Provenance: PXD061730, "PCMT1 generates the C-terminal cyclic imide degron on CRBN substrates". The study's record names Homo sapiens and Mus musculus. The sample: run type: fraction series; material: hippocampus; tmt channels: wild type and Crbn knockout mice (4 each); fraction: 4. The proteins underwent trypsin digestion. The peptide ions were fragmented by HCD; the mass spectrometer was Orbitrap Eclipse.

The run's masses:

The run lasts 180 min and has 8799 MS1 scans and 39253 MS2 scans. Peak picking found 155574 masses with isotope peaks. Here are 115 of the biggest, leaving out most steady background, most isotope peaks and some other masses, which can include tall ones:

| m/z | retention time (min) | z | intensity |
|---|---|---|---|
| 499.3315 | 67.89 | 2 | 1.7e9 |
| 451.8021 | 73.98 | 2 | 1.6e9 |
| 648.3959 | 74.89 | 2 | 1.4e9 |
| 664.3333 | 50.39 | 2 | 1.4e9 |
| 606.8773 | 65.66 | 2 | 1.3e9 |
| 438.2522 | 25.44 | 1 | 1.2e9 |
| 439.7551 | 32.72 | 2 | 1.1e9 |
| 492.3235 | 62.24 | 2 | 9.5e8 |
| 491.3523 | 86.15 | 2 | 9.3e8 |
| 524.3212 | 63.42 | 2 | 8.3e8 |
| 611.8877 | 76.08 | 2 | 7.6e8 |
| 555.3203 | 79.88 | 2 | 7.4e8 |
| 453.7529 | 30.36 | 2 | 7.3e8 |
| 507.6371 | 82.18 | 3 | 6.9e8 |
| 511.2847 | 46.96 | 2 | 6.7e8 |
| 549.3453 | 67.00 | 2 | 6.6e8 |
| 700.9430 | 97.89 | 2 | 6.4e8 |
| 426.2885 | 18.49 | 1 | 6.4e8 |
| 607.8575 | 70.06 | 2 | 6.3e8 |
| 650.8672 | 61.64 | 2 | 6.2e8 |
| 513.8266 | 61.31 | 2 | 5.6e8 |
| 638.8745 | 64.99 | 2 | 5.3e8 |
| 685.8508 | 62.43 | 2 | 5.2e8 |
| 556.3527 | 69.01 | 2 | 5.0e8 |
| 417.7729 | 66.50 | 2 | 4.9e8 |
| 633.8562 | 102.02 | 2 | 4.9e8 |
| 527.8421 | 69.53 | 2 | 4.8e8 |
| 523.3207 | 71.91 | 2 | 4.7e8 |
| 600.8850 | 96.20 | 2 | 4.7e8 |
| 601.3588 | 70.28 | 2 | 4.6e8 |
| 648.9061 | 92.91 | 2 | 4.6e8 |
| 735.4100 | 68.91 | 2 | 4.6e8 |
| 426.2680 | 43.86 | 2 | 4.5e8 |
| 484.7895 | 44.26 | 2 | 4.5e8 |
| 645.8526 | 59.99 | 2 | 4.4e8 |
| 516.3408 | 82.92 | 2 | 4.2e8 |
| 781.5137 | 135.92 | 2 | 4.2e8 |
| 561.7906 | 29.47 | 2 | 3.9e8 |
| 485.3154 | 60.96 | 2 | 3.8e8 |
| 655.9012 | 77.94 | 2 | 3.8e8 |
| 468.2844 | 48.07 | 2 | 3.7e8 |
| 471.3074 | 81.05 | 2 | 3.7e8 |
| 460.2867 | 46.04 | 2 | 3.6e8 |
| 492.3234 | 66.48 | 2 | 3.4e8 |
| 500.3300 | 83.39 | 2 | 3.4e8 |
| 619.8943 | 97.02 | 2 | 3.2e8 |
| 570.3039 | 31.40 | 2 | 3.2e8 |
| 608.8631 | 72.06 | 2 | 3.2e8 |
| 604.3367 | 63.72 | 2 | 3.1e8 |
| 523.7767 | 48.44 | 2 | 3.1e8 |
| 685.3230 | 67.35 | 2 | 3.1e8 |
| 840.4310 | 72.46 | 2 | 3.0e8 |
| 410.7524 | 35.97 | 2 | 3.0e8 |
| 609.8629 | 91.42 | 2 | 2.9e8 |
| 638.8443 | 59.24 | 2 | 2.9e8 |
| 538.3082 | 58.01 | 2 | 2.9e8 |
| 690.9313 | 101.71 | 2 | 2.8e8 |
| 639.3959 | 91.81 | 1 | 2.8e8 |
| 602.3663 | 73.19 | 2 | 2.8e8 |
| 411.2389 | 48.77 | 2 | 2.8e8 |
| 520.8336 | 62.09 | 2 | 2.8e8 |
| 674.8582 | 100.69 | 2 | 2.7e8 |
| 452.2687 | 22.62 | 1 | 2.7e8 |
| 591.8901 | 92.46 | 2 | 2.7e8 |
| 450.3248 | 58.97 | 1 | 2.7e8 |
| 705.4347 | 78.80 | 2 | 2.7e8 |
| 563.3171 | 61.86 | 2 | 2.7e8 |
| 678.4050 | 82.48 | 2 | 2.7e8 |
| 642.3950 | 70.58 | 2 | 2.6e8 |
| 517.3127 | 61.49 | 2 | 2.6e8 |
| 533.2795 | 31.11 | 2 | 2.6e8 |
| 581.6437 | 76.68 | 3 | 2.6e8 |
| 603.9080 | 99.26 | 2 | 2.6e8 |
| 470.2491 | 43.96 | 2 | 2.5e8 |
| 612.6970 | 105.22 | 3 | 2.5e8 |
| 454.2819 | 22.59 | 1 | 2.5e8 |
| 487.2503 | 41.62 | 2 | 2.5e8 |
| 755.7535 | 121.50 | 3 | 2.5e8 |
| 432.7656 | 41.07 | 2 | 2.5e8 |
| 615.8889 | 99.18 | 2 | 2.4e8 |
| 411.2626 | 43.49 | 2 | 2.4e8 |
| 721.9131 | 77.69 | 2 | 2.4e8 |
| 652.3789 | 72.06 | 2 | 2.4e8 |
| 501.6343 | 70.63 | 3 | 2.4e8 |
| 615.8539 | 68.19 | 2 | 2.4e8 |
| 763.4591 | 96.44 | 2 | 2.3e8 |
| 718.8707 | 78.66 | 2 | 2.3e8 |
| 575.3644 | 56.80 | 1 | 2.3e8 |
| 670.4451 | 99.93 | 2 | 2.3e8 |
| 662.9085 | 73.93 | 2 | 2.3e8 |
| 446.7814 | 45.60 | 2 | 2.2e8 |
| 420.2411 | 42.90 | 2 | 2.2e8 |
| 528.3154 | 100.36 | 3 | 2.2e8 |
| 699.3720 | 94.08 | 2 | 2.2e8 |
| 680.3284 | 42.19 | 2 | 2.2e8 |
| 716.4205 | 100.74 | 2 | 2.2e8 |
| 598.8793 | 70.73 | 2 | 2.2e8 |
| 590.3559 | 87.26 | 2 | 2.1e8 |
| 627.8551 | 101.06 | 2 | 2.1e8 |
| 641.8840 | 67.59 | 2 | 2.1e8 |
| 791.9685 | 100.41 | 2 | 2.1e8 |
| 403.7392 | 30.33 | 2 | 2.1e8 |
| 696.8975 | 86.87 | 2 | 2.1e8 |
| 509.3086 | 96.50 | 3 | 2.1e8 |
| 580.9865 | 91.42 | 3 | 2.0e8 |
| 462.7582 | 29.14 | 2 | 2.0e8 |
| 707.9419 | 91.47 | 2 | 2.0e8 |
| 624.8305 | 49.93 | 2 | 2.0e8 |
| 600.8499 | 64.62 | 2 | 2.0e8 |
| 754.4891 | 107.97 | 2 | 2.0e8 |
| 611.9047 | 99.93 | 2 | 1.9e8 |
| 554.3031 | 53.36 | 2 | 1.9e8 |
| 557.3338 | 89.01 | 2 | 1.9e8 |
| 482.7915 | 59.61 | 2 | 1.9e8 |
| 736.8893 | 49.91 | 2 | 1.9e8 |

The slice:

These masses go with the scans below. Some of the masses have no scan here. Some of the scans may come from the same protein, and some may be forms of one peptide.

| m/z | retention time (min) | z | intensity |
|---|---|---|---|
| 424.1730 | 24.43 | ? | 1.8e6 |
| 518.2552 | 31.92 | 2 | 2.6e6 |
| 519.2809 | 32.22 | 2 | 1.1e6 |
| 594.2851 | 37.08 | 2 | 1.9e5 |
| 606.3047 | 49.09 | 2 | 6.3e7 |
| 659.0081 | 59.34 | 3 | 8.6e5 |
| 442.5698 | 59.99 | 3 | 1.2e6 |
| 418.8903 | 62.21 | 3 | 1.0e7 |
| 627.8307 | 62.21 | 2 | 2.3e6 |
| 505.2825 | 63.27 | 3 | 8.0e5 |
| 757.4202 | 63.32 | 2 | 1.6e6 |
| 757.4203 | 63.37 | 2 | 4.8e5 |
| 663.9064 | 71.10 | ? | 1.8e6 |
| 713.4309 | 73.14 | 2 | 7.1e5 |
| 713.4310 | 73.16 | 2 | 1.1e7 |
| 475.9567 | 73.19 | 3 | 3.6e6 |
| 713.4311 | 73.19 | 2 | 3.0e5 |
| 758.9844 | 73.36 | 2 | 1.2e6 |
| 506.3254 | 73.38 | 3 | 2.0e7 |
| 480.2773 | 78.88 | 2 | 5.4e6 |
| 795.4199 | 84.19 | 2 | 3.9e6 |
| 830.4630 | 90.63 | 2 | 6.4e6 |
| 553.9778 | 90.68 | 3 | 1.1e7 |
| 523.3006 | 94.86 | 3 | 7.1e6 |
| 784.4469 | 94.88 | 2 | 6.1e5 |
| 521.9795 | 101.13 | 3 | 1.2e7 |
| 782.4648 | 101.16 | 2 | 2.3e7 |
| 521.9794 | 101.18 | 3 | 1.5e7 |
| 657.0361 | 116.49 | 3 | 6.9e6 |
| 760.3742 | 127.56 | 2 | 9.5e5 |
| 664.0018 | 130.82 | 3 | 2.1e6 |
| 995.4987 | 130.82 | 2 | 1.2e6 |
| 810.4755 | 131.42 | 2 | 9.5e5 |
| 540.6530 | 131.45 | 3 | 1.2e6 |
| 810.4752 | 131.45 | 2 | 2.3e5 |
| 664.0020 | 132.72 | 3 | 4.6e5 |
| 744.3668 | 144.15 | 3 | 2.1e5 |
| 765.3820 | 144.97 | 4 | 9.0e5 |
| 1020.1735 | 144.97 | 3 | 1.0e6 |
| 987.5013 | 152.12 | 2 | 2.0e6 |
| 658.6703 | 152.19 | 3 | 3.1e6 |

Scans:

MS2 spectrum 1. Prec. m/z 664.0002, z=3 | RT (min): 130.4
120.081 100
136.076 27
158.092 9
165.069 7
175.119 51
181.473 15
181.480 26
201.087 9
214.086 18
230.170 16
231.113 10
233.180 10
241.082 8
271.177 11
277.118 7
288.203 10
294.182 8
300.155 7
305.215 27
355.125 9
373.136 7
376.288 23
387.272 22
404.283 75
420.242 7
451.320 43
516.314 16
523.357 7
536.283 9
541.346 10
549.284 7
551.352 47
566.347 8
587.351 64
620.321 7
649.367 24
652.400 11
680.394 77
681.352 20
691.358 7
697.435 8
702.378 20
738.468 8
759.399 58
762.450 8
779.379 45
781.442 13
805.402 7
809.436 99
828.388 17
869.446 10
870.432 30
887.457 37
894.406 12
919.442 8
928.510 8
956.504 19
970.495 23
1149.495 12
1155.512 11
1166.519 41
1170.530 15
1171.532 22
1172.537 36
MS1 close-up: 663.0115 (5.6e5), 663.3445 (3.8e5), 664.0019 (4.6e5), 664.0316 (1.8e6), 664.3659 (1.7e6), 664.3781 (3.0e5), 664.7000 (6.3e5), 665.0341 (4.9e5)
Peak annotations:
- y1, 175.119
- y2, 288.203
- y3, 387.272
- y4, 516.314
- y5, 587.351
- y5++, 294.182
- y6, 702.378
- y7, 759.399
- y8, 887.457
- b1, 404.283
- b2, 551.352
- b3, 680.394
- b4, 809.436
- b5, 956.504
- y1-NH3, 158.092
- y2-NH3, 271.177
- y8-H2O, 869.446
- y8-NH3, 870.432
- y9-CH4SO, 970.495
- a1, 376.288
- a2, 523.357
- a3, 652.400
- a4, 781.442
- a5, 928.510
- internal AE, 201.087
- internal FE, 277.118
- internal AEV, 300.155
- internal GDAE, 373.136
- imm F, 120.081
- intact tag, 305.215
Proposed peptides:
- (tmtpro)-VFEEFM(ox)QGDAEVLR	very high, 99%
From: Inositol-trisphosphate 3-kinase A (Itpka, Q8R071)

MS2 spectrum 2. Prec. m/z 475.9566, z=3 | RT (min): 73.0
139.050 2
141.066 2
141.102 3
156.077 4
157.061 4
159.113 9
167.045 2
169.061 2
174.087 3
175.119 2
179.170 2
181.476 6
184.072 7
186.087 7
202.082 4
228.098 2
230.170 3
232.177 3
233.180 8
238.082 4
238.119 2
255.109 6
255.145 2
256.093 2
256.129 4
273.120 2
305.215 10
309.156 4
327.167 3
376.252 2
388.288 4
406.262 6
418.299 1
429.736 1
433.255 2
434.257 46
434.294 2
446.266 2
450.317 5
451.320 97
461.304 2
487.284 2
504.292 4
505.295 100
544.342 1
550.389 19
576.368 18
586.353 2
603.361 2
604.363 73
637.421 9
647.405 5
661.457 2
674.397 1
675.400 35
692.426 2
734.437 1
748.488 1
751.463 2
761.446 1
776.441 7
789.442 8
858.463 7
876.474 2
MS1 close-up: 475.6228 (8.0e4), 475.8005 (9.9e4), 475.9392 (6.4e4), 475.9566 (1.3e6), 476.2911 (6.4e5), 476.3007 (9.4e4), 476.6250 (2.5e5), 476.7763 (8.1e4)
Peak annotations:
- y1, 451.320
- y2, 550.389
- y3, 637.421
- y4, 751.463
- b1, 434.257
- b2, 505.295
- b3, 604.363
- b4, 675.400
- b5, 789.442
- b6, 876.474
- y1-NH3, 434.294
- y4-NH3, 734.437
- b2-H2O, 487.284
- b3-H2O, 586.353
- b6-H2O, 858.463
- a1, 406.262
- a3, 576.368
- a4, 647.405
- a5, 761.446
- internal NS-CO, 174.087
- internal NS-H2O, 184.072
- internal AN, 186.087
- internal NS, 202.082
- internal ANS-H2O, 255.109
- internal ANS, 273.120
- intact tag, 305.215
Proposed peptides:
- (tmtpro)-EAVANSVK(tmtpro)	very high, 99%
From: 1-phosphatidylinositol 4,5-bisphosphate phosphodiesterase (Plcb4, Q91UZ1)

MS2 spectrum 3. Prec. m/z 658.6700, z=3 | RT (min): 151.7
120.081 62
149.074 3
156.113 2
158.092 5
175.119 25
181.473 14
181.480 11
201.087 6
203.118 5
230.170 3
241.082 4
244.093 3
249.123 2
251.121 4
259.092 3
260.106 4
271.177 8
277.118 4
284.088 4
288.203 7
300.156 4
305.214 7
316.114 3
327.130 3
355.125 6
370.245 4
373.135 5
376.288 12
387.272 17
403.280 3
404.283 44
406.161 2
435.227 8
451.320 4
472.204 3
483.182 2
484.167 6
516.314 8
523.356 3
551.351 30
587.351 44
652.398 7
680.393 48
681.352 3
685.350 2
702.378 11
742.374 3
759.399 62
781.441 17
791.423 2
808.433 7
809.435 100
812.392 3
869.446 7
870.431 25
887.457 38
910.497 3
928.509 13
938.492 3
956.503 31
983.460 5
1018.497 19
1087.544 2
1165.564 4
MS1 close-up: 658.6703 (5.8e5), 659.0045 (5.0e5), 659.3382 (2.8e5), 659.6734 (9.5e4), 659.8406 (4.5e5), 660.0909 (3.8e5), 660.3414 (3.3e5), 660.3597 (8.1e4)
Against scan 1, the neutral mass is about 15.99 Da lighter. Recurring here: scan 1's y1, y2, y3, y4, y5, y6, y7 and y8.
Peak annotations:
- y1, 175.119
- y2, 288.203
- y3, 387.272
- y4, 516.314
- y5, 587.351
- y6, 702.378
- y7, 759.399
- y8, 887.457
- y9, 1018.497
- y10, 1165.564
- b1, 404.283
- b2, 551.351
- b3, 680.393
- b4, 809.435
- b5, 956.503
- b6, 1087.544
- y1-NH3, 158.092
- y2-NH3, 271.177
- y3-NH3, 370.245
- y6-NH3, 685.350
- y7-NH3, 742.374
- y8-H2O, 869.446
- y8-NH3, 870.431
- y8-H2O++, 435.227
- b4-H2O, 791.423
- b5-H2O, 938.492
- a1, 376.288
- a2, 523.356
- a3, 652.398
- a4, 781.441
- a5, 928.509
- internal AE, 201.087
- internal EE-H2O, 241.082
- internal GDA, 244.093
- internal FE-CO, 249.123
- internal EE, 259.092
- internal MQ, 260.106
- internal FE, 277.118
- internal AEV, 300.156
- internal DAE, 316.114
- internal GDAE, 373.135
- internal FEE, 406.161
- imm F, 120.081
- intact tag, 305.214
Proposed peptides:
- (tmtpro)-VFEEFMQGDAEVLR	very high, 99%
From: Inositol-trisphosphate 3-kinase A (Itpka, Q8R071)

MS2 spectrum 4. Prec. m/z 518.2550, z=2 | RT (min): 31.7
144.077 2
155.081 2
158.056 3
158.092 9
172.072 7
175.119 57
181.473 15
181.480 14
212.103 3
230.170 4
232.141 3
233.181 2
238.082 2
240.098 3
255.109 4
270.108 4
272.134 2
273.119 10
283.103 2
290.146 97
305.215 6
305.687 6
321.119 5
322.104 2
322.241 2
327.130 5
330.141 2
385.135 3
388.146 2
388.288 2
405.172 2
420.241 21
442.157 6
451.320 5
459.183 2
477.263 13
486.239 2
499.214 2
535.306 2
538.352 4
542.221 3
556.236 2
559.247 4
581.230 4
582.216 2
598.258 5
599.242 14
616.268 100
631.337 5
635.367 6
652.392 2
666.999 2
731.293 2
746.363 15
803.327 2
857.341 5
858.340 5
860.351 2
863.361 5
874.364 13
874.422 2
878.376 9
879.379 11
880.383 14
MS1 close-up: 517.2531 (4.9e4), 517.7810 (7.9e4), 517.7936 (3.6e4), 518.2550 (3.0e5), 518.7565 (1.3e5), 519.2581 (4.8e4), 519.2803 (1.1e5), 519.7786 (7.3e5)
Peak annotations:
- y1, 175.119
- y2, 290.146
- y3, 405.172
- y5, 559.247
- y6, 616.268
- b1, 420.241
- b2, 477.263
- b4, 631.337
- b5, 746.363
- y1-NH3, 158.092
- y2-H2O, 272.134
- y2-NH3, 273.119
- y3-NH3, 388.146
- y5-NH3, 542.221
- y6-H2O, 598.258
- y6-NH3, 599.242
- internal GP, 155.081
- internal GPG, 212.103
- internal PGD, 270.108
- internal GPGD, 327.130
- internal PGDD, 385.135
- intact tag, 305.215
Proposed peptides:
- (tmtpro)-DGPGDDR	very high, 98%
From: Centrosomal protein of 170 kDa protein B (Cep170b, Q80U49)

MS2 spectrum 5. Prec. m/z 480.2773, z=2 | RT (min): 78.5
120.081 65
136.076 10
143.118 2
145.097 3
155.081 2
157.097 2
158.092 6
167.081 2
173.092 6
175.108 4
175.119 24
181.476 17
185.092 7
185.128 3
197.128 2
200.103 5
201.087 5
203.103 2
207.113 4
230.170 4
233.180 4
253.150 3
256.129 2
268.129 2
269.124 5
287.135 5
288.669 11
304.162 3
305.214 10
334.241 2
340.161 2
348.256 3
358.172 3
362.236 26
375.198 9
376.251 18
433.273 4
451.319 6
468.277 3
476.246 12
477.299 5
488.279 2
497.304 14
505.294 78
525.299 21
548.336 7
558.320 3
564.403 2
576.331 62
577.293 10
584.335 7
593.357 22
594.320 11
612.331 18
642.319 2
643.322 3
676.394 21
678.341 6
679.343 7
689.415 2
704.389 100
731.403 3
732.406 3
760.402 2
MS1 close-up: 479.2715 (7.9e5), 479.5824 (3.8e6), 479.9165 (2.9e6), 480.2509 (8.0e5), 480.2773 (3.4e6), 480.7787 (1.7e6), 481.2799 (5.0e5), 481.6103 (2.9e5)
Peak annotations: -
Proposed peptides: none found

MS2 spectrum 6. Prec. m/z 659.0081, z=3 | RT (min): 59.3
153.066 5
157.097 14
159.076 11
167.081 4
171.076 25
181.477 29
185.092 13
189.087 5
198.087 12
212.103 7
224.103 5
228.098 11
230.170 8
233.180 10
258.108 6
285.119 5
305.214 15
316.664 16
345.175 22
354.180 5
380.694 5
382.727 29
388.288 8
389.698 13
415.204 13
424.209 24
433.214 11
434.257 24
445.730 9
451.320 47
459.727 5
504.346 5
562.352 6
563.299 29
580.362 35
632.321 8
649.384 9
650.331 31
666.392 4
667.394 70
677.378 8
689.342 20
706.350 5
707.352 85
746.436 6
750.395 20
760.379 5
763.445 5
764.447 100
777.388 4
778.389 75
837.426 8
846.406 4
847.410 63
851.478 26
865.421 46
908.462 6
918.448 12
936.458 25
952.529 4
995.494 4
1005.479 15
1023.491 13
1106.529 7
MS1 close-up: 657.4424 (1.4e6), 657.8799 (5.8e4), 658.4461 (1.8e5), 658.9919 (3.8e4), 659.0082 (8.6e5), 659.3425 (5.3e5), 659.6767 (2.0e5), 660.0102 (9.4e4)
Peak annotations:
- y1, 451.320
- y2, 580.362
- y3, 667.394
- y4, 764.447
- y4++, 382.727
- y5, 851.478
- y6, 952.529
- b1, 434.257
- b2, 563.299
- b3, 650.331
- b4, 707.352
- b5, 778.389
- b6, 865.421
- b7, 936.458
- b8, 1023.491
- y2-H2O, 562.352
- y3-H2O, 649.384
- y4-H2O, 746.436
- b3-H2O, 632.321
- b4-H2O, 689.342
- b5-H2O, 760.379
- b6-H2O, 847.410
- b7-H2O, 918.448
- b8-H2O, 1005.479
- b9-H2O, 1106.529
- a5, 750.395
- a6, 837.426
- a7, 908.462
- a8, 995.494
- internal SP-CO, 157.097
- internal AS, 159.076
- internal SP-H2O, 167.081
- internal ST-H2O, 171.076
- internal SP, 185.092
- internal ST, 189.087
- intact tag, 305.214
Proposed peptides:
- (tmtpro)-EESGASASTSPSEK(tmtpro)	very high, 99%
From: OTU domain-containing protein 7A (Otud7a, Q8R554)

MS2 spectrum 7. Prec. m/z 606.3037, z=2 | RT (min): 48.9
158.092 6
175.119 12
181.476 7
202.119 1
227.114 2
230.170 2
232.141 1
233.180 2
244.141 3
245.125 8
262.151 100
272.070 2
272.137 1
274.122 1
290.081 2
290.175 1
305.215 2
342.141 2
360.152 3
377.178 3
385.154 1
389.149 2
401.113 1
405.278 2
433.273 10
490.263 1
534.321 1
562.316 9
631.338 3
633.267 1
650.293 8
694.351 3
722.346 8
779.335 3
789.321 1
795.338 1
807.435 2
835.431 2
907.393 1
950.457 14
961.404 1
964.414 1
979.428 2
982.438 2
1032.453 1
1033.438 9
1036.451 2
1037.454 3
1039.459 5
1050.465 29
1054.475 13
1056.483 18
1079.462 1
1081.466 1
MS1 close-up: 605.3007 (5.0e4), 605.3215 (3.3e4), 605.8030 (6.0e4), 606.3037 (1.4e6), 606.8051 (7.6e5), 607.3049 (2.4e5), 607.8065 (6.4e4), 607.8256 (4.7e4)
Peak annotations:
- y1, 175.119
- y2, 262.151
- y3, 377.178
- y4, 490.263
- y5, 650.293
- y6, 779.335
- b1, 433.273
- b2, 562.316
- b3, 722.346
- b4, 835.431
- b5, 950.457
- y1-NH3, 158.092
- y2-H2O, 244.141
- y2-NH3, 245.125
- y3-NH3, 360.152
- y5-NH3, 633.267
- a1, 405.278
- a2, 534.321
- a3, 694.351
- a4, 807.435
- internal EC(cam)-H2O, 272.070
- internal C(cam)L, 274.122
- internal EC(cam), 290.081
- internal C(cam)LD, 389.149
- intact tag, 305.215
Proposed peptides:
- (tmtpro)-QEC(cam)LDSR	very high, 99%
From: Proteasome subunit alpha type-1 (Psma1, Q9R1P4)

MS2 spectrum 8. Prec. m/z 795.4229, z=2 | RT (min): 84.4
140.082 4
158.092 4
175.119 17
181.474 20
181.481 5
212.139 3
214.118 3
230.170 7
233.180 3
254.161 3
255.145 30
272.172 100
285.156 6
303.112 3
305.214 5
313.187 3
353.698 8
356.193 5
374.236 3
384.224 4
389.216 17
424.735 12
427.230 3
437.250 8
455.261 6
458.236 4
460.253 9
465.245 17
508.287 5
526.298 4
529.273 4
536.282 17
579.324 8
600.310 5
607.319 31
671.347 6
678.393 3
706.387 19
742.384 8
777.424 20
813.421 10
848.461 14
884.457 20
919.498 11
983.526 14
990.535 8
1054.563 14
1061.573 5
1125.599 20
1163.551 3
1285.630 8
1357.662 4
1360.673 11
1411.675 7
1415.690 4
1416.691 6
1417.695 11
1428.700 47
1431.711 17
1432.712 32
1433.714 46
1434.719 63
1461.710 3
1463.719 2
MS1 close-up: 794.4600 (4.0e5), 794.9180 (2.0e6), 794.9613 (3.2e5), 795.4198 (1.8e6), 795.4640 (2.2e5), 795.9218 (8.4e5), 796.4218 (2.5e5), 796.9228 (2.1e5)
Peak annotations:
- y1, 175.119
- y2, 272.172
- y4, 458.236
- y5, 529.273
- y6, 600.310
- y7, 671.347
- y8, 742.384
- y9, 813.421
- y10, 884.457
- y11, 983.526
- y12, 1054.563
- y13, 1125.599
- b1, 465.245
- b2, 536.282
- b3, 607.319
- b4, 706.387
- b5, 777.424
- b6, 848.461
- b7, 919.498
- b8, 990.535
- b9, 1061.573
- y1-NH3, 158.092
- y2-H2O, 254.161
- y2-NH3, 255.145
- a1, 437.250
- a2, 508.287
- a3, 579.324
- a4, 678.393
- internal AAA, 214.118
- internal AAAA, 285.156
- internal AAVA, 313.187
- intact tag, 305.214
Proposed peptides:
- (tmtpro)-C(cam)AAVAAAAAAGEPR	very high, 99%
From: Inositol-trisphosphate 3-kinase A (Itpka, Q8R071)

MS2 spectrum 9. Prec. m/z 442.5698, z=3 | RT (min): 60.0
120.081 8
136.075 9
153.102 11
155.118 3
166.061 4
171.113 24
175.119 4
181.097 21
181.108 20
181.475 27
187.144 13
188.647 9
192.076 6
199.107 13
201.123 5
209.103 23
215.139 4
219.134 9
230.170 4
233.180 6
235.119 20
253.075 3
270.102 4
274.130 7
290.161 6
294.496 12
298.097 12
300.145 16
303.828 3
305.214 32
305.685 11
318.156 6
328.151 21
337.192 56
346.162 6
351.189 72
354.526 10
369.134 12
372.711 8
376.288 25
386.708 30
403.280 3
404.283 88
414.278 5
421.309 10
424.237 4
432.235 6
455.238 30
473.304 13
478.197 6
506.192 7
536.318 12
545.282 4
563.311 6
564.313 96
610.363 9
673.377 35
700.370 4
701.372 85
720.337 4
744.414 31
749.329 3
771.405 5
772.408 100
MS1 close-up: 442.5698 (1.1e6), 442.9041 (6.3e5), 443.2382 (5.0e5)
Peak annotations:
- y2, 219.134
- b1, 404.283
- b2, 564.313
- b3, 701.372
- b3++, 351.189
- b4, 772.408
- b4++, 386.708
- b5++, 455.238
- y2-H2O, 201.123
- b7-H2O++, 545.282
- a1, 376.288
- a2, 536.318
- a3, 673.377
- a4, 744.414
- internal PT-CO, 171.113
- internal PT-H2O, 181.097
- internal HA-CO, 181.108
- internal TL-CO, 187.144
- internal PT, 199.107
- internal HA, 209.103
- internal TL, 215.139
- internal HP, 235.119
- internal C(cam)H-CO, 270.102
- internal C(cam)H, 298.097
- internal HAH, 346.162
- internal C(cam)HA, 369.134
- internal C(cam)HAH, 506.192
- intact tag, 305.214
Proposed peptides:
- (tmtpro)-VC(cam)HAHPTLS	high, 95%
From: Dihydrolipoyl dehydrogenase, mitochondrial (Dld, O08749)

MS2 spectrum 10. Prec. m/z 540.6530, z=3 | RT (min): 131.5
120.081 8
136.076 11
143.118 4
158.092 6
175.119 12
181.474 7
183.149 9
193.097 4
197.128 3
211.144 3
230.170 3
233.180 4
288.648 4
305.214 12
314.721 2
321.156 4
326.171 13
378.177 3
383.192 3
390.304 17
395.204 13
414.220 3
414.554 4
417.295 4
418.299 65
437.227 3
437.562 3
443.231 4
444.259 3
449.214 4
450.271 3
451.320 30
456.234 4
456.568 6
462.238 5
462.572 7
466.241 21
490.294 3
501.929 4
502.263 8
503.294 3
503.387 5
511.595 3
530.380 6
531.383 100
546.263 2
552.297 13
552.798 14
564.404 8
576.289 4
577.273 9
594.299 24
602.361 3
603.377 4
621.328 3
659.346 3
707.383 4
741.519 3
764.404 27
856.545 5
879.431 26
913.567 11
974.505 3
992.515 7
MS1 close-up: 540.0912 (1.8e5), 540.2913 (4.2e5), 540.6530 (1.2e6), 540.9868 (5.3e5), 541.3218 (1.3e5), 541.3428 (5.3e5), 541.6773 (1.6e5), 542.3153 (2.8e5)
Peak annotations:
- y1, 175.119
- y3, 395.204
- y4, 466.241
- y5, 594.299
- y6, 707.383
- y7, 764.404
- y8, 879.431
- y9, 992.515
- b1, 418.299
- b2, 531.383
- b4, 741.519
- b5, 856.545
- b6, 913.567
- y1-NH3, 158.092
- y2-NH3, 321.156
- y3-NH3, 378.177
- y4-NH3, 449.214
- y5-NH3, 577.273
- y9-H2O, 974.505
- a1, 390.304
- a2, 503.387
- internal LP-CO, 183.149
- internal LP, 211.144
- internal PLD, 326.171
- internal PLDG, 383.192
- imm Y, 136.076
- intact tag, 305.214
Proposed peptides:
- (tmtpro)-ILPLDGLQAGYR	very high, 99%
From: 1-phosphatidylinositol 4,5-bisphosphate phosphodiesterase (Plcb4, Q91UZ1)

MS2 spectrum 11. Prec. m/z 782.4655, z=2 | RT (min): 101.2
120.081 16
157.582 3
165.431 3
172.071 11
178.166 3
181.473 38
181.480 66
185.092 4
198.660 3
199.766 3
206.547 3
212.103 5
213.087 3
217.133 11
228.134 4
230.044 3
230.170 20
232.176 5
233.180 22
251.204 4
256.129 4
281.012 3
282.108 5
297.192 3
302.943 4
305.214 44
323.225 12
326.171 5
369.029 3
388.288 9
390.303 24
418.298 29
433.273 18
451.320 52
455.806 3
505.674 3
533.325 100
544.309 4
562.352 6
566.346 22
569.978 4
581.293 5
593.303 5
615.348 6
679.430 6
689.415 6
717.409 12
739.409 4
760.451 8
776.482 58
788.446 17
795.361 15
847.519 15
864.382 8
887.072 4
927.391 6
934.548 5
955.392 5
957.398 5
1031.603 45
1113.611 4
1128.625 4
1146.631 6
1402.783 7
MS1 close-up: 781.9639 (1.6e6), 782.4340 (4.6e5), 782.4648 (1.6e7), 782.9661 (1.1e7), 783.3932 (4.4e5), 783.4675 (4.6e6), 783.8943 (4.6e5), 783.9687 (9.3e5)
Peak annotations:
- y1, 451.320
- y2, 566.346
- y3, 679.430
- y4, 776.482
- y5, 847.519
- y6, 934.548
- y7, 1031.603
- y8, 1146.631
- b1, 418.298
- b2, 533.325
- b4, 717.409
- b5, 788.446
- b8, 1113.611
- y8-H2O, 1128.625
- a1, 390.303
- a4, 689.415
- a5, 760.451
- internal PS, 185.092
- internal DP, 213.087
- internal PSA, 256.129
- internal PLD, 326.171
- internal PSAPLD, 581.293
- intact tag, 305.214
Proposed peptides:
- (tmtpro)-IDPSAPLDK(tmtpro)	very high, 99%
From: Alcohol dehydrogenase class-3 (Adh5, P28474)

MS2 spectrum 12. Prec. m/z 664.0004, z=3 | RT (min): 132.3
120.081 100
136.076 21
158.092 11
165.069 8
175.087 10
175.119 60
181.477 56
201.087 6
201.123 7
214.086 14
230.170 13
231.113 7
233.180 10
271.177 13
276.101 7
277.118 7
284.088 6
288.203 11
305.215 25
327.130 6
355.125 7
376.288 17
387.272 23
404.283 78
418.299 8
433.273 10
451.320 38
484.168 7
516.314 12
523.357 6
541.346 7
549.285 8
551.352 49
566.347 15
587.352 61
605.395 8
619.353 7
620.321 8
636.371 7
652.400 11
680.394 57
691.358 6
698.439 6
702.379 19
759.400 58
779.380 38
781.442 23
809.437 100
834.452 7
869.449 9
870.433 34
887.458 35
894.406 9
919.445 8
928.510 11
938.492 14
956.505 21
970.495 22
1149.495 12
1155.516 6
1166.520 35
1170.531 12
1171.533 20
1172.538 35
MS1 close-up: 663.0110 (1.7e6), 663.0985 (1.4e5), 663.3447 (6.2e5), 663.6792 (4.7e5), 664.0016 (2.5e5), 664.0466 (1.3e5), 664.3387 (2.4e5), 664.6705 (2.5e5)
The same precursor as scan 1, but 2 min later. The peaks in common include scan 1's y1, y2, y3, y4, y5, y6, y7 and y8.
Peak annotations:
- y1, 175.119
- y2, 288.203
- y3, 387.272
- y4, 516.314
- y5, 587.352
- y6, 702.379
- y7, 759.400
- y8, 887.458
- b1, 404.283
- b2, 551.352
- b3, 680.394
- b4, 809.437
- b5, 956.505
- y1-NH3, 158.092
- y2-NH3, 271.177
- y8-H2O, 869.449
- y8-NH3, 870.433
- y9-CH4SO, 970.495
- b5-H2O, 938.492
- a1, 376.288
- a2, 523.357
- a3, 652.400
- a4, 781.442
- a5, 928.510
- internal AE, 201.087
- internal M(ox)Q, 276.101
- internal FE, 277.118
- imm F, 120.081
- intact tag, 305.215
Proposed peptides:
- (tmtpro)-VFEEFM(ox)QGDAEVLR	very high, 99%
From: Inositol-trisphosphate 3-kinase A (Itpka, Q8R071)

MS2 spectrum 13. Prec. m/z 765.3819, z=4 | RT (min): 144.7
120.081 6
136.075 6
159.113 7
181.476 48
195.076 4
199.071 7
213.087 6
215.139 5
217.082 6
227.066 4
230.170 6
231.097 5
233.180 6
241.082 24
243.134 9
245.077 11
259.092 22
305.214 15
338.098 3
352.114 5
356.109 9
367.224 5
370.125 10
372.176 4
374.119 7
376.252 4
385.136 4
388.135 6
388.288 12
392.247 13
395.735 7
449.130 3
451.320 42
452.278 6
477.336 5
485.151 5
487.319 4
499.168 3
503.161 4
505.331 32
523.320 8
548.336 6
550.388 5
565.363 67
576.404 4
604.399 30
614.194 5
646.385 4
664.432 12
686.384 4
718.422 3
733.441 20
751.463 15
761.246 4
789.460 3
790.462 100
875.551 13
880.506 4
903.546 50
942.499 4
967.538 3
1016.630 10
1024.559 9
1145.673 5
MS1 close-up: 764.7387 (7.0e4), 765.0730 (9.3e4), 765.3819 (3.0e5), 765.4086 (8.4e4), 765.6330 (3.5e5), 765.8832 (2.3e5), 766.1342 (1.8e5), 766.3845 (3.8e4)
Peak annotations:
- y1, 451.320
- y2, 565.363
- y3, 664.432
- y4, 751.463
- y5, 880.506
- y6, 967.538
- y7, 1024.559
- b1, 392.247
- b2, 505.331
- b3, 604.399
- b4, 733.441
- b5, 790.462
- b6, 903.546
- b7, 1016.630
- b8, 1145.673
- y2-NH3, 548.336
- b2-H2O, 487.319
- a2, 477.336
- a3, 576.404
- a6, 875.551
- internal SE-H2O, 199.071
- internal IE-CO, 215.139
- internal SE, 217.082
- internal ED-H2O, 227.066
- internal EE-CO, 231.097
- internal EE-H2O, 241.082
- internal IE, 243.134
- internal ED, 245.077
- internal EE, 259.092
- internal EED-H2O, 356.109
- internal EEE-H2O, 370.125
- internal IEE, 372.176
- internal EED, 374.119
- internal EEE, 388.135
- internal EEED, 503.161
- intact tag, 305.214
Proposed peptides:
- (tmtpro)-SIVEGIIEEEEEDEEGSESVNK(tmtpro)	very high, 99%
From: Protein phosphatase methylesterase 1 (Ppme1, Q8BVQ5)

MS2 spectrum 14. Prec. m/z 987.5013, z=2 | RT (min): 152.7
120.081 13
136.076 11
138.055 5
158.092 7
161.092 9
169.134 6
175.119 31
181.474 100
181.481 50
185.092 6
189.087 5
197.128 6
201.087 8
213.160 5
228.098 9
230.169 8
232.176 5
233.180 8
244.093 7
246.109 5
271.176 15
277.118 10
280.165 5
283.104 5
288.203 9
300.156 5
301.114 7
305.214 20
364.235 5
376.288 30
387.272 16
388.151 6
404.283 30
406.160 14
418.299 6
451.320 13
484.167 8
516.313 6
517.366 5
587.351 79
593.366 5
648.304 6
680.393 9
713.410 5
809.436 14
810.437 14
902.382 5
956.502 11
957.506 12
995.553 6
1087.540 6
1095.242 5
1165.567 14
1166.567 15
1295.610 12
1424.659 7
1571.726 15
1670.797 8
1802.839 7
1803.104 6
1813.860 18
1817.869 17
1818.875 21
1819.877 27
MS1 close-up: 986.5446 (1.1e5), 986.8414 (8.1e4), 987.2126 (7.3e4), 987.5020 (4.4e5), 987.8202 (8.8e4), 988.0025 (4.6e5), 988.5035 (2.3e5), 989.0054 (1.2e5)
The same neutral mass as scan 3, at another charge. Shared peaks include scan 3's b5, b6, y1, y2, y3, y4, y5 and y10.
Peak annotations:
- y1, 175.119
- y2, 288.203
- y3, 387.272
- y4, 516.313
- y5, 587.351
- y10, 1165.567
- b1, 404.283
- b3, 680.393
- b4, 809.436
- b5, 956.502
- b6, 1087.540
- y1-NH3, 158.092
- y2-NH3, 271.176
- a1, 376.288
- internal GDA, 244.093
- internal AEV, 300.156
- internal QGD, 301.114
- internal FEE-H2O, 388.151
- internal FEE, 406.160
- imm F, 120.081
- intact tag, 305.214
- b4 isotope, 810.437
- b5 isotope, 957.506
- y10 isotope, 1166.567
Proposed peptides:
- (tmtpro)-VFEEFMQGDAEVLR	very high, 99%
From: Inositol-trisphosphate 3-kinase A (Itpka, Q8R071)

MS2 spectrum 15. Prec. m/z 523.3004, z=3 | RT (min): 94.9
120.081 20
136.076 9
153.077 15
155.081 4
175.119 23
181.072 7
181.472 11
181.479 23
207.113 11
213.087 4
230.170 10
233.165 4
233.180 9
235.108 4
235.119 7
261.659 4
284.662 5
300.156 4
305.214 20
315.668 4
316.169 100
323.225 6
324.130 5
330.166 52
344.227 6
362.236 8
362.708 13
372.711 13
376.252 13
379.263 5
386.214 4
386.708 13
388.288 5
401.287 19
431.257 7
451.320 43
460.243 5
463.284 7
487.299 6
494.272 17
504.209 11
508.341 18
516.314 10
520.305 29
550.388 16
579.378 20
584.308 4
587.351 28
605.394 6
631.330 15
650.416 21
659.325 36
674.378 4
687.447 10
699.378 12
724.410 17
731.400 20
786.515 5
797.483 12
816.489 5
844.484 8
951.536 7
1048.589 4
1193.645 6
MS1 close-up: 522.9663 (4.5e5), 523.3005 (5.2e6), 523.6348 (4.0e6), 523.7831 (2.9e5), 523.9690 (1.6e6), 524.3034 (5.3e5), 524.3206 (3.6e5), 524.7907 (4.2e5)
Peak annotations:
- y1, 175.119
- y3, 401.287
- y4, 516.314
- y5, 587.351
- y6, 724.410
- y6++, 362.708
- y9, 951.536
- y10, 1048.589
- b1, 376.252
- b2, 463.284
- b3, 520.305
- b5, 674.378
- b6, 731.400
- b7, 844.484
- b10++, 584.308
- a7, 816.489
- internal ADL, 300.156
- internal HAD, 324.130
- intact tag, 305.214
Proposed peptides:
- (tmtpro)-ASGPGGLHADLLR	very high, 99%
From: Succinate-semialdehyde dehydrogenase, mitochondrial (Aldh5a1, Q8BWF0)

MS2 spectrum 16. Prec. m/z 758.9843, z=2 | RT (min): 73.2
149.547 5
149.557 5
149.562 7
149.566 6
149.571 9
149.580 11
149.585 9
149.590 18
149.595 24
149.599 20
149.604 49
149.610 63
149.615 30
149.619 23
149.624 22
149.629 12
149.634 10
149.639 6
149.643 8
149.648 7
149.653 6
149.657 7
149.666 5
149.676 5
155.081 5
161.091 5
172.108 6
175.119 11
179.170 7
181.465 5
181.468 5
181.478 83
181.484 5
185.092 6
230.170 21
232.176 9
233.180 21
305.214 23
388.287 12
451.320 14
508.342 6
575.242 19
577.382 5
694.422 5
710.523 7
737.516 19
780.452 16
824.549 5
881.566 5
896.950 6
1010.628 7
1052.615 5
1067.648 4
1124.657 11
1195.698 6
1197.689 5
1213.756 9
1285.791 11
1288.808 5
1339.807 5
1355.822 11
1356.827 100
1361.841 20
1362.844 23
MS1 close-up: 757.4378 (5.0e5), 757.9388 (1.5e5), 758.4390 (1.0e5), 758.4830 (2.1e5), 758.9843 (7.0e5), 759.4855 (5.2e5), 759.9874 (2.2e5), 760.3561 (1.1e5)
Peak annotations:
- y1, 451.320
- y2, 508.342
- y6, 780.452
- b1, 737.516
- b2, 824.549
- b3, 881.566
- intact tag, 305.214
Proposed peptides:
- (tmtpro)-K(tmtpro)SGGAGK(tmtpro)	high, 90%
From: Elongation factor 1-alpha 2 (Eef1a2, P62631)

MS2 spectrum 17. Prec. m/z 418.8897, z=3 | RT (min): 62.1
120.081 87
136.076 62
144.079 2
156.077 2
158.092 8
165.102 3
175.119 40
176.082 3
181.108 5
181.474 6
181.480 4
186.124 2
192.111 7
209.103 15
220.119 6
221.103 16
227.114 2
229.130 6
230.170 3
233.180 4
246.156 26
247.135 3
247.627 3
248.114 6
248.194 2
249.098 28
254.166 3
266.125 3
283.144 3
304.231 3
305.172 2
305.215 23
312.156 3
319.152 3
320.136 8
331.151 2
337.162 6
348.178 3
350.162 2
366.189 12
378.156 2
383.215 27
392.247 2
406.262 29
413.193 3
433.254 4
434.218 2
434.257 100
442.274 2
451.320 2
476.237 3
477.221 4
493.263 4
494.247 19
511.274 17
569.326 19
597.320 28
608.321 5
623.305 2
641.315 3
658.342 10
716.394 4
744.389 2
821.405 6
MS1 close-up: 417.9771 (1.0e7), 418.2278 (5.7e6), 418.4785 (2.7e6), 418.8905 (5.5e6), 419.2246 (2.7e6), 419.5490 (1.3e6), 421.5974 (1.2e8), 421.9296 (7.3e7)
Peak annotations:
- y1, 175.119
- y2, 246.156
- y3, 383.215
- y3++, 192.111
- y4, 511.274
- y5, 658.342
- y5+++, 220.119
- y6, 821.405
- b1, 434.257
- b2, 597.320
- b3, 744.389
- y1-NH3, 158.092
- y2-NH3, 229.130
- y3-NH3, 366.189
- y4-H2O, 493.263
- y4-NH3, 494.247
- y4-NH3++, 247.627
- y5-NH3, 641.315
- a1, 406.262
- a2, 569.326
- a3, 716.394
- internal HA-CO, 181.108
- internal HA, 209.103
- internal QH, 266.125
- internal QHA, 337.162
- internal FQH, 413.193
- imm F, 120.081
- imm Y, 136.076
- intact tag, 305.215
Proposed peptides:
- (tmtpro)-EYFQHAR	very high, 99%
From: Phytanoyl-CoA hydroxylase-interacting protein (Phyhip, Q8K0S0)

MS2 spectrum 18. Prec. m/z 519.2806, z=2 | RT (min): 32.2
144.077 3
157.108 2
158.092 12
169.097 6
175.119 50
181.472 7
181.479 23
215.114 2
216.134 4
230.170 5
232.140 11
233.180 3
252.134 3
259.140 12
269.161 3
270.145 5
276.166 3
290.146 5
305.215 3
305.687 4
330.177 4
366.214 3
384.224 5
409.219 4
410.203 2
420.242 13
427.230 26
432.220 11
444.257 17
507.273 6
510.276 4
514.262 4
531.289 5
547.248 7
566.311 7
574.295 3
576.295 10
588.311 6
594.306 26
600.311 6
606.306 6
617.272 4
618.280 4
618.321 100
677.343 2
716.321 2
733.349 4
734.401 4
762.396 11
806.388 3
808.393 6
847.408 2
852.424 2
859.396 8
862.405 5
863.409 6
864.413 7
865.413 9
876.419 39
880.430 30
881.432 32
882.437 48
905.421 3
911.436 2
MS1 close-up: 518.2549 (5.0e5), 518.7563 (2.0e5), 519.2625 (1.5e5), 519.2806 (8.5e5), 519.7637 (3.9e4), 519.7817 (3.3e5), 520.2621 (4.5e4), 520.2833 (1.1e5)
Peak annotations:
- y1, 175.119
- y2, 276.166
- y4, 444.257
- y5, 531.289
- y6, 618.321
- b1, 420.242
- b2, 507.273
- b3, 594.306
- b5, 762.396
- y1-H2O, 157.108
- y1-NH3, 158.092
- y2-NH3, 259.140
- y3-NH3, 330.177
- y4-NH3, 427.230
- y5-NH3, 514.262
- y6-H2O, 600.311
- b3-H2O, 576.295
- a3, 566.311
- a5, 734.401
- parent-H2O++, 510.276
- internal PA, 169.097
- internal PAT-H2O, 252.134
- internal PAT, 270.145
- intact tag, 305.215
Proposed peptides:
- (tmtpro)-DSSPATR	very high, 98%
From: Centrosomal protein of 170 kDa protein B (Cep170b, Q80U49)

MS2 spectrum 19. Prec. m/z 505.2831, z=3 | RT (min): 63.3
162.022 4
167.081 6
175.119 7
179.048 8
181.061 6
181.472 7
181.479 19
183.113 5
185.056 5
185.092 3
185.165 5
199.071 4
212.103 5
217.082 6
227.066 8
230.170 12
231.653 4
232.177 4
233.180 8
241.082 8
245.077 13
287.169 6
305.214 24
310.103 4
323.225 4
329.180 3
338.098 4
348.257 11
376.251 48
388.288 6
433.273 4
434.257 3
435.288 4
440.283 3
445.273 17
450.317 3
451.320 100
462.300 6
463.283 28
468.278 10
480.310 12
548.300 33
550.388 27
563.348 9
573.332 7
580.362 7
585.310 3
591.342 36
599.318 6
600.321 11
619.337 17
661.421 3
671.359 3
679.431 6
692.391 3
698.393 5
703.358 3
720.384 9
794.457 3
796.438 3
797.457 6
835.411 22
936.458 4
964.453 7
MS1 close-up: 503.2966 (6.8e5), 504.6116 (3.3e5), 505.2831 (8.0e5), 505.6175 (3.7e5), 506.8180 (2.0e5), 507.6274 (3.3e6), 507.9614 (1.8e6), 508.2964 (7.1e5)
Peak annotations:
- y1, 451.320
- y2, 550.388
- y3, 679.431
- y4, 794.457
- b1, 376.251
- b2, 463.283
- b3, 591.342
- b4, 720.384
- b5, 835.411
- b6, 964.453
- y3-H2O, 661.421
- b2-H2O, 445.273
- b3-H2O, 573.332
- b4-NH3, 703.358
- a1, 348.257
- a2, 435.288
- a3, 563.348
- a4, 692.391
- a6, 936.458
- internal ED-CO, 217.082
- internal ED-H2O, 227.066
- internal ED, 245.077
- intact tag, 305.214
Proposed peptides:
- (tmtpro)-ASQEDEVK(tmtpro)	very high, 99%
From: E3 ubiquitin-protein ligase BRE1A (Rnf20, Q5DTM8)

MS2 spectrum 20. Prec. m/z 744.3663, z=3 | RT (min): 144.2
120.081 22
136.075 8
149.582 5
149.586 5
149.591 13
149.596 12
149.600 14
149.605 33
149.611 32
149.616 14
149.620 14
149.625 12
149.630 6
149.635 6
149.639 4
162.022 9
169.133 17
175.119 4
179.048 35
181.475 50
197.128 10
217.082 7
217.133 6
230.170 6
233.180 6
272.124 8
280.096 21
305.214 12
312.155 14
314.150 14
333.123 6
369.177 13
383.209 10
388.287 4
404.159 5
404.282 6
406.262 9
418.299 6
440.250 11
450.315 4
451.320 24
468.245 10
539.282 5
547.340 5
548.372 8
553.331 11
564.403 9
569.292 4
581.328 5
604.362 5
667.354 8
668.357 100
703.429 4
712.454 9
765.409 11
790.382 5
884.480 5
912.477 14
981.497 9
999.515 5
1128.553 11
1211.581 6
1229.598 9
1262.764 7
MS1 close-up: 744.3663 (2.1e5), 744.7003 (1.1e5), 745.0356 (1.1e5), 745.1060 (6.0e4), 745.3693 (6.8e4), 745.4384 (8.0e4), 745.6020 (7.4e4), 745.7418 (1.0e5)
Peak annotations:
- y1, 179.048
- y2, 280.096
- b1, 406.262
- b2, 553.331
- b3, 668.357
- b4, 765.409
- b5, 912.477
- b6, 999.515
- b7, 1128.553
- b8, 1229.598
- y3-H2O, 333.123
- y4-H2O, 404.159
- b6-H2O, 981.497
- b8-H2O, 1211.581
- a5, 884.480
- internal VDG, 272.124
- internal PVD, 312.155
- internal PVDG, 369.177
- internal PVDGV, 468.245
- internal PVDGVI, 581.328
- imm F, 120.081
- intact tag, 305.214
Proposed peptides:
- (tmtpro)-TFDPFSETPVDGVIAATC(cam)	very high, 99%
From: 1-phosphatidylinositol 4,5-bisphosphate phosphodiesterase (Plcb4, Q91UZ1)

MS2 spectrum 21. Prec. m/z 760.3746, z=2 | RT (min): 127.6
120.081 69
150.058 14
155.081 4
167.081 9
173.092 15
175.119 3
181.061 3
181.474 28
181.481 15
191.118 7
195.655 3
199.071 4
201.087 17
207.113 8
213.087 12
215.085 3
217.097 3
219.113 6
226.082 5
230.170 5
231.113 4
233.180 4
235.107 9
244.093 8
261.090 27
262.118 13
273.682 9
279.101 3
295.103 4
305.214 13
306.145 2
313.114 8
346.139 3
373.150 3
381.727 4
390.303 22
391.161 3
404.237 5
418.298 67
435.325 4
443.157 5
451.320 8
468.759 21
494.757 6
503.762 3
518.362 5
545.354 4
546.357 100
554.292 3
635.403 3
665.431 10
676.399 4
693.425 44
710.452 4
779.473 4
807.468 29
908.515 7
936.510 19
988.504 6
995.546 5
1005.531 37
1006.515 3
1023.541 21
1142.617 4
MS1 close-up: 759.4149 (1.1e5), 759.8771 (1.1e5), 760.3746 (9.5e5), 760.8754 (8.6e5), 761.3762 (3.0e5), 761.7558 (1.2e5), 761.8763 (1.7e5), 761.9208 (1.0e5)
Peak annotations:
- y1, 150.058
- y2, 279.101
- b1, 418.298
- b2, 546.357
- b3, 693.425
- b4, 807.468
- b5, 936.510
- b6, 1023.541
- y2-H2O, 261.090
- b3-NH3, 676.399
- b6-H2O, 1005.531
- b6-NH3, 1006.515
- a1, 390.303
- a2, 518.362
- a3, 665.431
- a4, 779.473
- a5, 908.515
- a6, 995.546
- internal AE-CO, 173.092
- internal FA-CO, 191.118
- internal AE, 201.087
- internal SF-CO, 207.113
- internal SF-H2O, 217.097
- internal FA, 219.113
- internal NE-H2O, 226.082
- internal SF, 235.107
- internal NE, 244.093
- internal FN, 262.118
- internal SFA, 306.145
- internal FNE-H2O, 373.150
- internal FNE, 391.161
- imm F, 120.081
- intact tag, 305.214
Proposed peptides:
- (tmtpro)-IQFNESFAEM	very high, 99%
From: Cytochrome c oxidase subunit 4 isoform 1, mitochondrial (Cox4i1, P19783)

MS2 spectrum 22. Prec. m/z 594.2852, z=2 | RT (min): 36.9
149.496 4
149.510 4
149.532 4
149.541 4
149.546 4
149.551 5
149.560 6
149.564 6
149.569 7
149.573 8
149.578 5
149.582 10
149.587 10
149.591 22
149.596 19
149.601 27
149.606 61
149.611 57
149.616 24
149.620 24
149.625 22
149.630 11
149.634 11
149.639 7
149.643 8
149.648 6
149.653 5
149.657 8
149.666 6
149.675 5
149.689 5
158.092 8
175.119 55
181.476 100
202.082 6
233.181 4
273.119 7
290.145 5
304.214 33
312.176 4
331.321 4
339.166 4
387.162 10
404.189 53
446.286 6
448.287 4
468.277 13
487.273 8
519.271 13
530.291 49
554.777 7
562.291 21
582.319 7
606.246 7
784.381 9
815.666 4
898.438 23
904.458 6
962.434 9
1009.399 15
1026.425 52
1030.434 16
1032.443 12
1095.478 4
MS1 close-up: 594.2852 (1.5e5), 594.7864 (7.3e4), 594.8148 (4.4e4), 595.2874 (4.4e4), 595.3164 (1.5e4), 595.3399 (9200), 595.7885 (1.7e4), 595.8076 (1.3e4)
Peak annotations:
- y1, 175.119
- y2, 290.145
- y3, 404.189
- y5, 606.246
- b1, 468.277
- b2, 582.319
- b4, 784.381
- y1-NH3, 158.092
- y2-NH3, 273.119
- y3-NH3, 387.162
Proposed peptides:
- (tmtpro)-YNSDNDR	high, 95%
From: RNA-binding protein 15 (Rbm15, Q0VBL3)

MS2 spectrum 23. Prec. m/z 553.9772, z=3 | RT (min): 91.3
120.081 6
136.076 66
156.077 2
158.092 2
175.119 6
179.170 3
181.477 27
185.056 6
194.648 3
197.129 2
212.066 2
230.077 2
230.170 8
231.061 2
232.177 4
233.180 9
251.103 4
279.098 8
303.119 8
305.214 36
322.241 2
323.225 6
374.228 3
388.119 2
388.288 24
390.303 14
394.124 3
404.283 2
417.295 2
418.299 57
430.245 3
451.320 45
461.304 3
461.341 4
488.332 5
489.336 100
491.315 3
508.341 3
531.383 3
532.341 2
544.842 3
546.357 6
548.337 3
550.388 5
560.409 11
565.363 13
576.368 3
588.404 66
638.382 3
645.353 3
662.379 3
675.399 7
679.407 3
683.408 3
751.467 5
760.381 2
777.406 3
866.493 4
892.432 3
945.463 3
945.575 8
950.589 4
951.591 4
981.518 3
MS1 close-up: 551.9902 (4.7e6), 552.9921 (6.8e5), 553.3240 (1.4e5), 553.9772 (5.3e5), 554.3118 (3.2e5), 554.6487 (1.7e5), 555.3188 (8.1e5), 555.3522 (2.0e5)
Peak annotations:
- y1, 451.320
- y2, 565.363
- y3, 679.407
- b1, 418.299
- b2, 489.336
- b3, 588.404
- b4, 751.467
- b5, 866.493
- b6, 981.518
- y2-NH3, 548.337
- y3-NH3, 662.379
- y4-NH3, 777.406
- y5-NH3, 892.432
- a1, 390.303
- a2, 461.341
- a3, 560.409
- internal DN, 230.077
- internal DD, 231.061
- internal YD-CO, 251.103
- internal YD, 279.098
- internal YDD, 394.124
- imm Y, 136.076
- intact tag, 305.214
Proposed peptides:
- (tmtpro)-IAVYDDNNK(tmtpro)	very high, 99%
From: 1-phosphatidylinositol 4,5-bisphosphate phosphodiesterase (Plcb4, Q91UZ1)

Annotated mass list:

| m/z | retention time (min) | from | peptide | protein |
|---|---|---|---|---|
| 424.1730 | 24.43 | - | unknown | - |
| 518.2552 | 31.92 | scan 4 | (tmtpro)-DGPGDDR | Cep170b |
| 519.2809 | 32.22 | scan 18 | (tmtpro)-DSSPATR | Cep170b |
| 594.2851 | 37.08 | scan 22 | (tmtpro)-YNSDNDR | Rbm15 |
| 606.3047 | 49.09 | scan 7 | (tmtpro)-QEC(cam)LDSR | Psma1 |
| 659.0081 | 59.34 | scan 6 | (tmtpro)-EESGASASTSPSEK(tmtpro) | Otud7a |
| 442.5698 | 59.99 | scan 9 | (tmtpro)-VC(cam)HAHPTLS | Dld |
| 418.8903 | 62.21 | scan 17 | (tmtpro)-EYFQHAR | Phyhip |
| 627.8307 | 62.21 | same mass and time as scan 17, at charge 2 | (tmtpro)-EYFQHAR | Phyhip |
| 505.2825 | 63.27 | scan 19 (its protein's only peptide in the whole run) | (tmtpro)-ASQEDEVK(tmtpro) | Rnf20 (rests on one peptide) |
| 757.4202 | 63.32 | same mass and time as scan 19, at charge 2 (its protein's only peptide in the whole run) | (tmtpro)-ASQEDEVK(tmtpro) | Rnf20 (rests on one peptide) |
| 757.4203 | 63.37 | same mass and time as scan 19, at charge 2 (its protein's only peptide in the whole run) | (tmtpro)-ASQEDEVK(tmtpro) | Rnf20 (rests on one peptide) |
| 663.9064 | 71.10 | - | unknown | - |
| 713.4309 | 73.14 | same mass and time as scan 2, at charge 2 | (tmtpro)-EAVANSVK(tmtpro) | Plcb4 |
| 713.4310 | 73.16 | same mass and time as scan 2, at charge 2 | (tmtpro)-EAVANSVK(tmtpro) | Plcb4 |
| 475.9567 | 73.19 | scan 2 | (tmtpro)-EAVANSVK(tmtpro) | Plcb4 |
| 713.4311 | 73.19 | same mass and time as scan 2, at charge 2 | (tmtpro)-EAVANSVK(tmtpro) | Plcb4 |
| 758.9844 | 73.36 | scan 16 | (tmtpro)-K(tmtpro)SGGAGK(tmtpro) | Eef1a2 |
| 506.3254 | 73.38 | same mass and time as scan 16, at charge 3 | (tmtpro)-K(tmtpro)SGGAGK(tmtpro) | Eef1a2 |
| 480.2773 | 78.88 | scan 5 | unknown | - |
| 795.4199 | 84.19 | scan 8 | (tmtpro)-C(cam)AAVAAAAAAGEPR | Itpka |
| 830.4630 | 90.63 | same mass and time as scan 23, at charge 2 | (tmtpro)-IAVYDDNNK(tmtpro) | Plcb4 |
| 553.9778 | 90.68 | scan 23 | (tmtpro)-IAVYDDNNK(tmtpro) | Plcb4 |
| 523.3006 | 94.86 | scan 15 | (tmtpro)-ASGPGGLHADLLR | Aldh5a1 |
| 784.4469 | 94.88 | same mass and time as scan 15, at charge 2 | (tmtpro)-ASGPGGLHADLLR | Aldh5a1 |
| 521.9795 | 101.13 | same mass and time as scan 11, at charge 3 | (tmtpro)-IDPSAPLDK(tmtpro) | Adh5 |
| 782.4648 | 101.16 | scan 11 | (tmtpro)-IDPSAPLDK(tmtpro) | Adh5 |
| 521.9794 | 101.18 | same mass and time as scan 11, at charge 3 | (tmtpro)-IDPSAPLDK(tmtpro) | Adh5 |
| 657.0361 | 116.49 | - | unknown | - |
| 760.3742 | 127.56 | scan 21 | (tmtpro)-IQFNESFAEM | Cox4i1 |
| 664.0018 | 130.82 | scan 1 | (tmtpro)-VFEEFM(ox)QGDAEVLR | Itpka |
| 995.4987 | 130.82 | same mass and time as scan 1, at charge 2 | (tmtpro)-VFEEFM(ox)QGDAEVLR | Itpka |
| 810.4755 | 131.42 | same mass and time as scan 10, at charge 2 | (tmtpro)-ILPLDGLQAGYR | Plcb4 |
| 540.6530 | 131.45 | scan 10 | (tmtpro)-ILPLDGLQAGYR | Plcb4 |
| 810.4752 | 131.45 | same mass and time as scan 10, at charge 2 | (tmtpro)-ILPLDGLQAGYR | Plcb4 |
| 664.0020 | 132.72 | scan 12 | (tmtpro)-VFEEFM(ox)QGDAEVLR | Itpka |
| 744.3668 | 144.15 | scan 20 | (tmtpro)-TFDPFSETPVDGVIAATC(cam) | Plcb4 |
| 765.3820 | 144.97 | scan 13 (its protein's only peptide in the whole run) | (tmtpro)-SIVEGIIEEEEEDEEGSESVNK(tmtpro) | Ppme1 (rests on one peptide) |
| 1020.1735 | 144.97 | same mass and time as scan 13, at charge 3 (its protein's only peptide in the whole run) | (tmtpro)-SIVEGIIEEEEEDEEGSESVNK(tmtpro) | Ppme1 (rests on one peptide) |
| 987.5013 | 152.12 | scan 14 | (tmtpro)-VFEEFMQGDAEVLR | Itpka |
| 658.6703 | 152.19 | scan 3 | (tmtpro)-VFEEFMQGDAEVLR | Itpka |

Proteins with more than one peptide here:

- Scans 1, 3, 8, 12 and 14: 2 peptides of Inositol-trisphosphate 3-kinase A (Itpka, Q8R071). These scans cover residues 42-55 and 356-369 of its 459 residues.
- Scans 2, 10, 20 and 23: 4 peptides of 1-phosphatidylinositol 4,5-bisphosphate phosphodiesterase (Plcb4, Q91UZ1). These scans cover residues 529-536, 686-703, 772-780 and 786-797 of its 1175 residues.
- Scans 4 and 18: 2 peptides of Centrosomal protein of 170 kDa protein B (Cep170b, Q80U49). These scans cover residues 329-335 and 508-514 of its 1574 residues.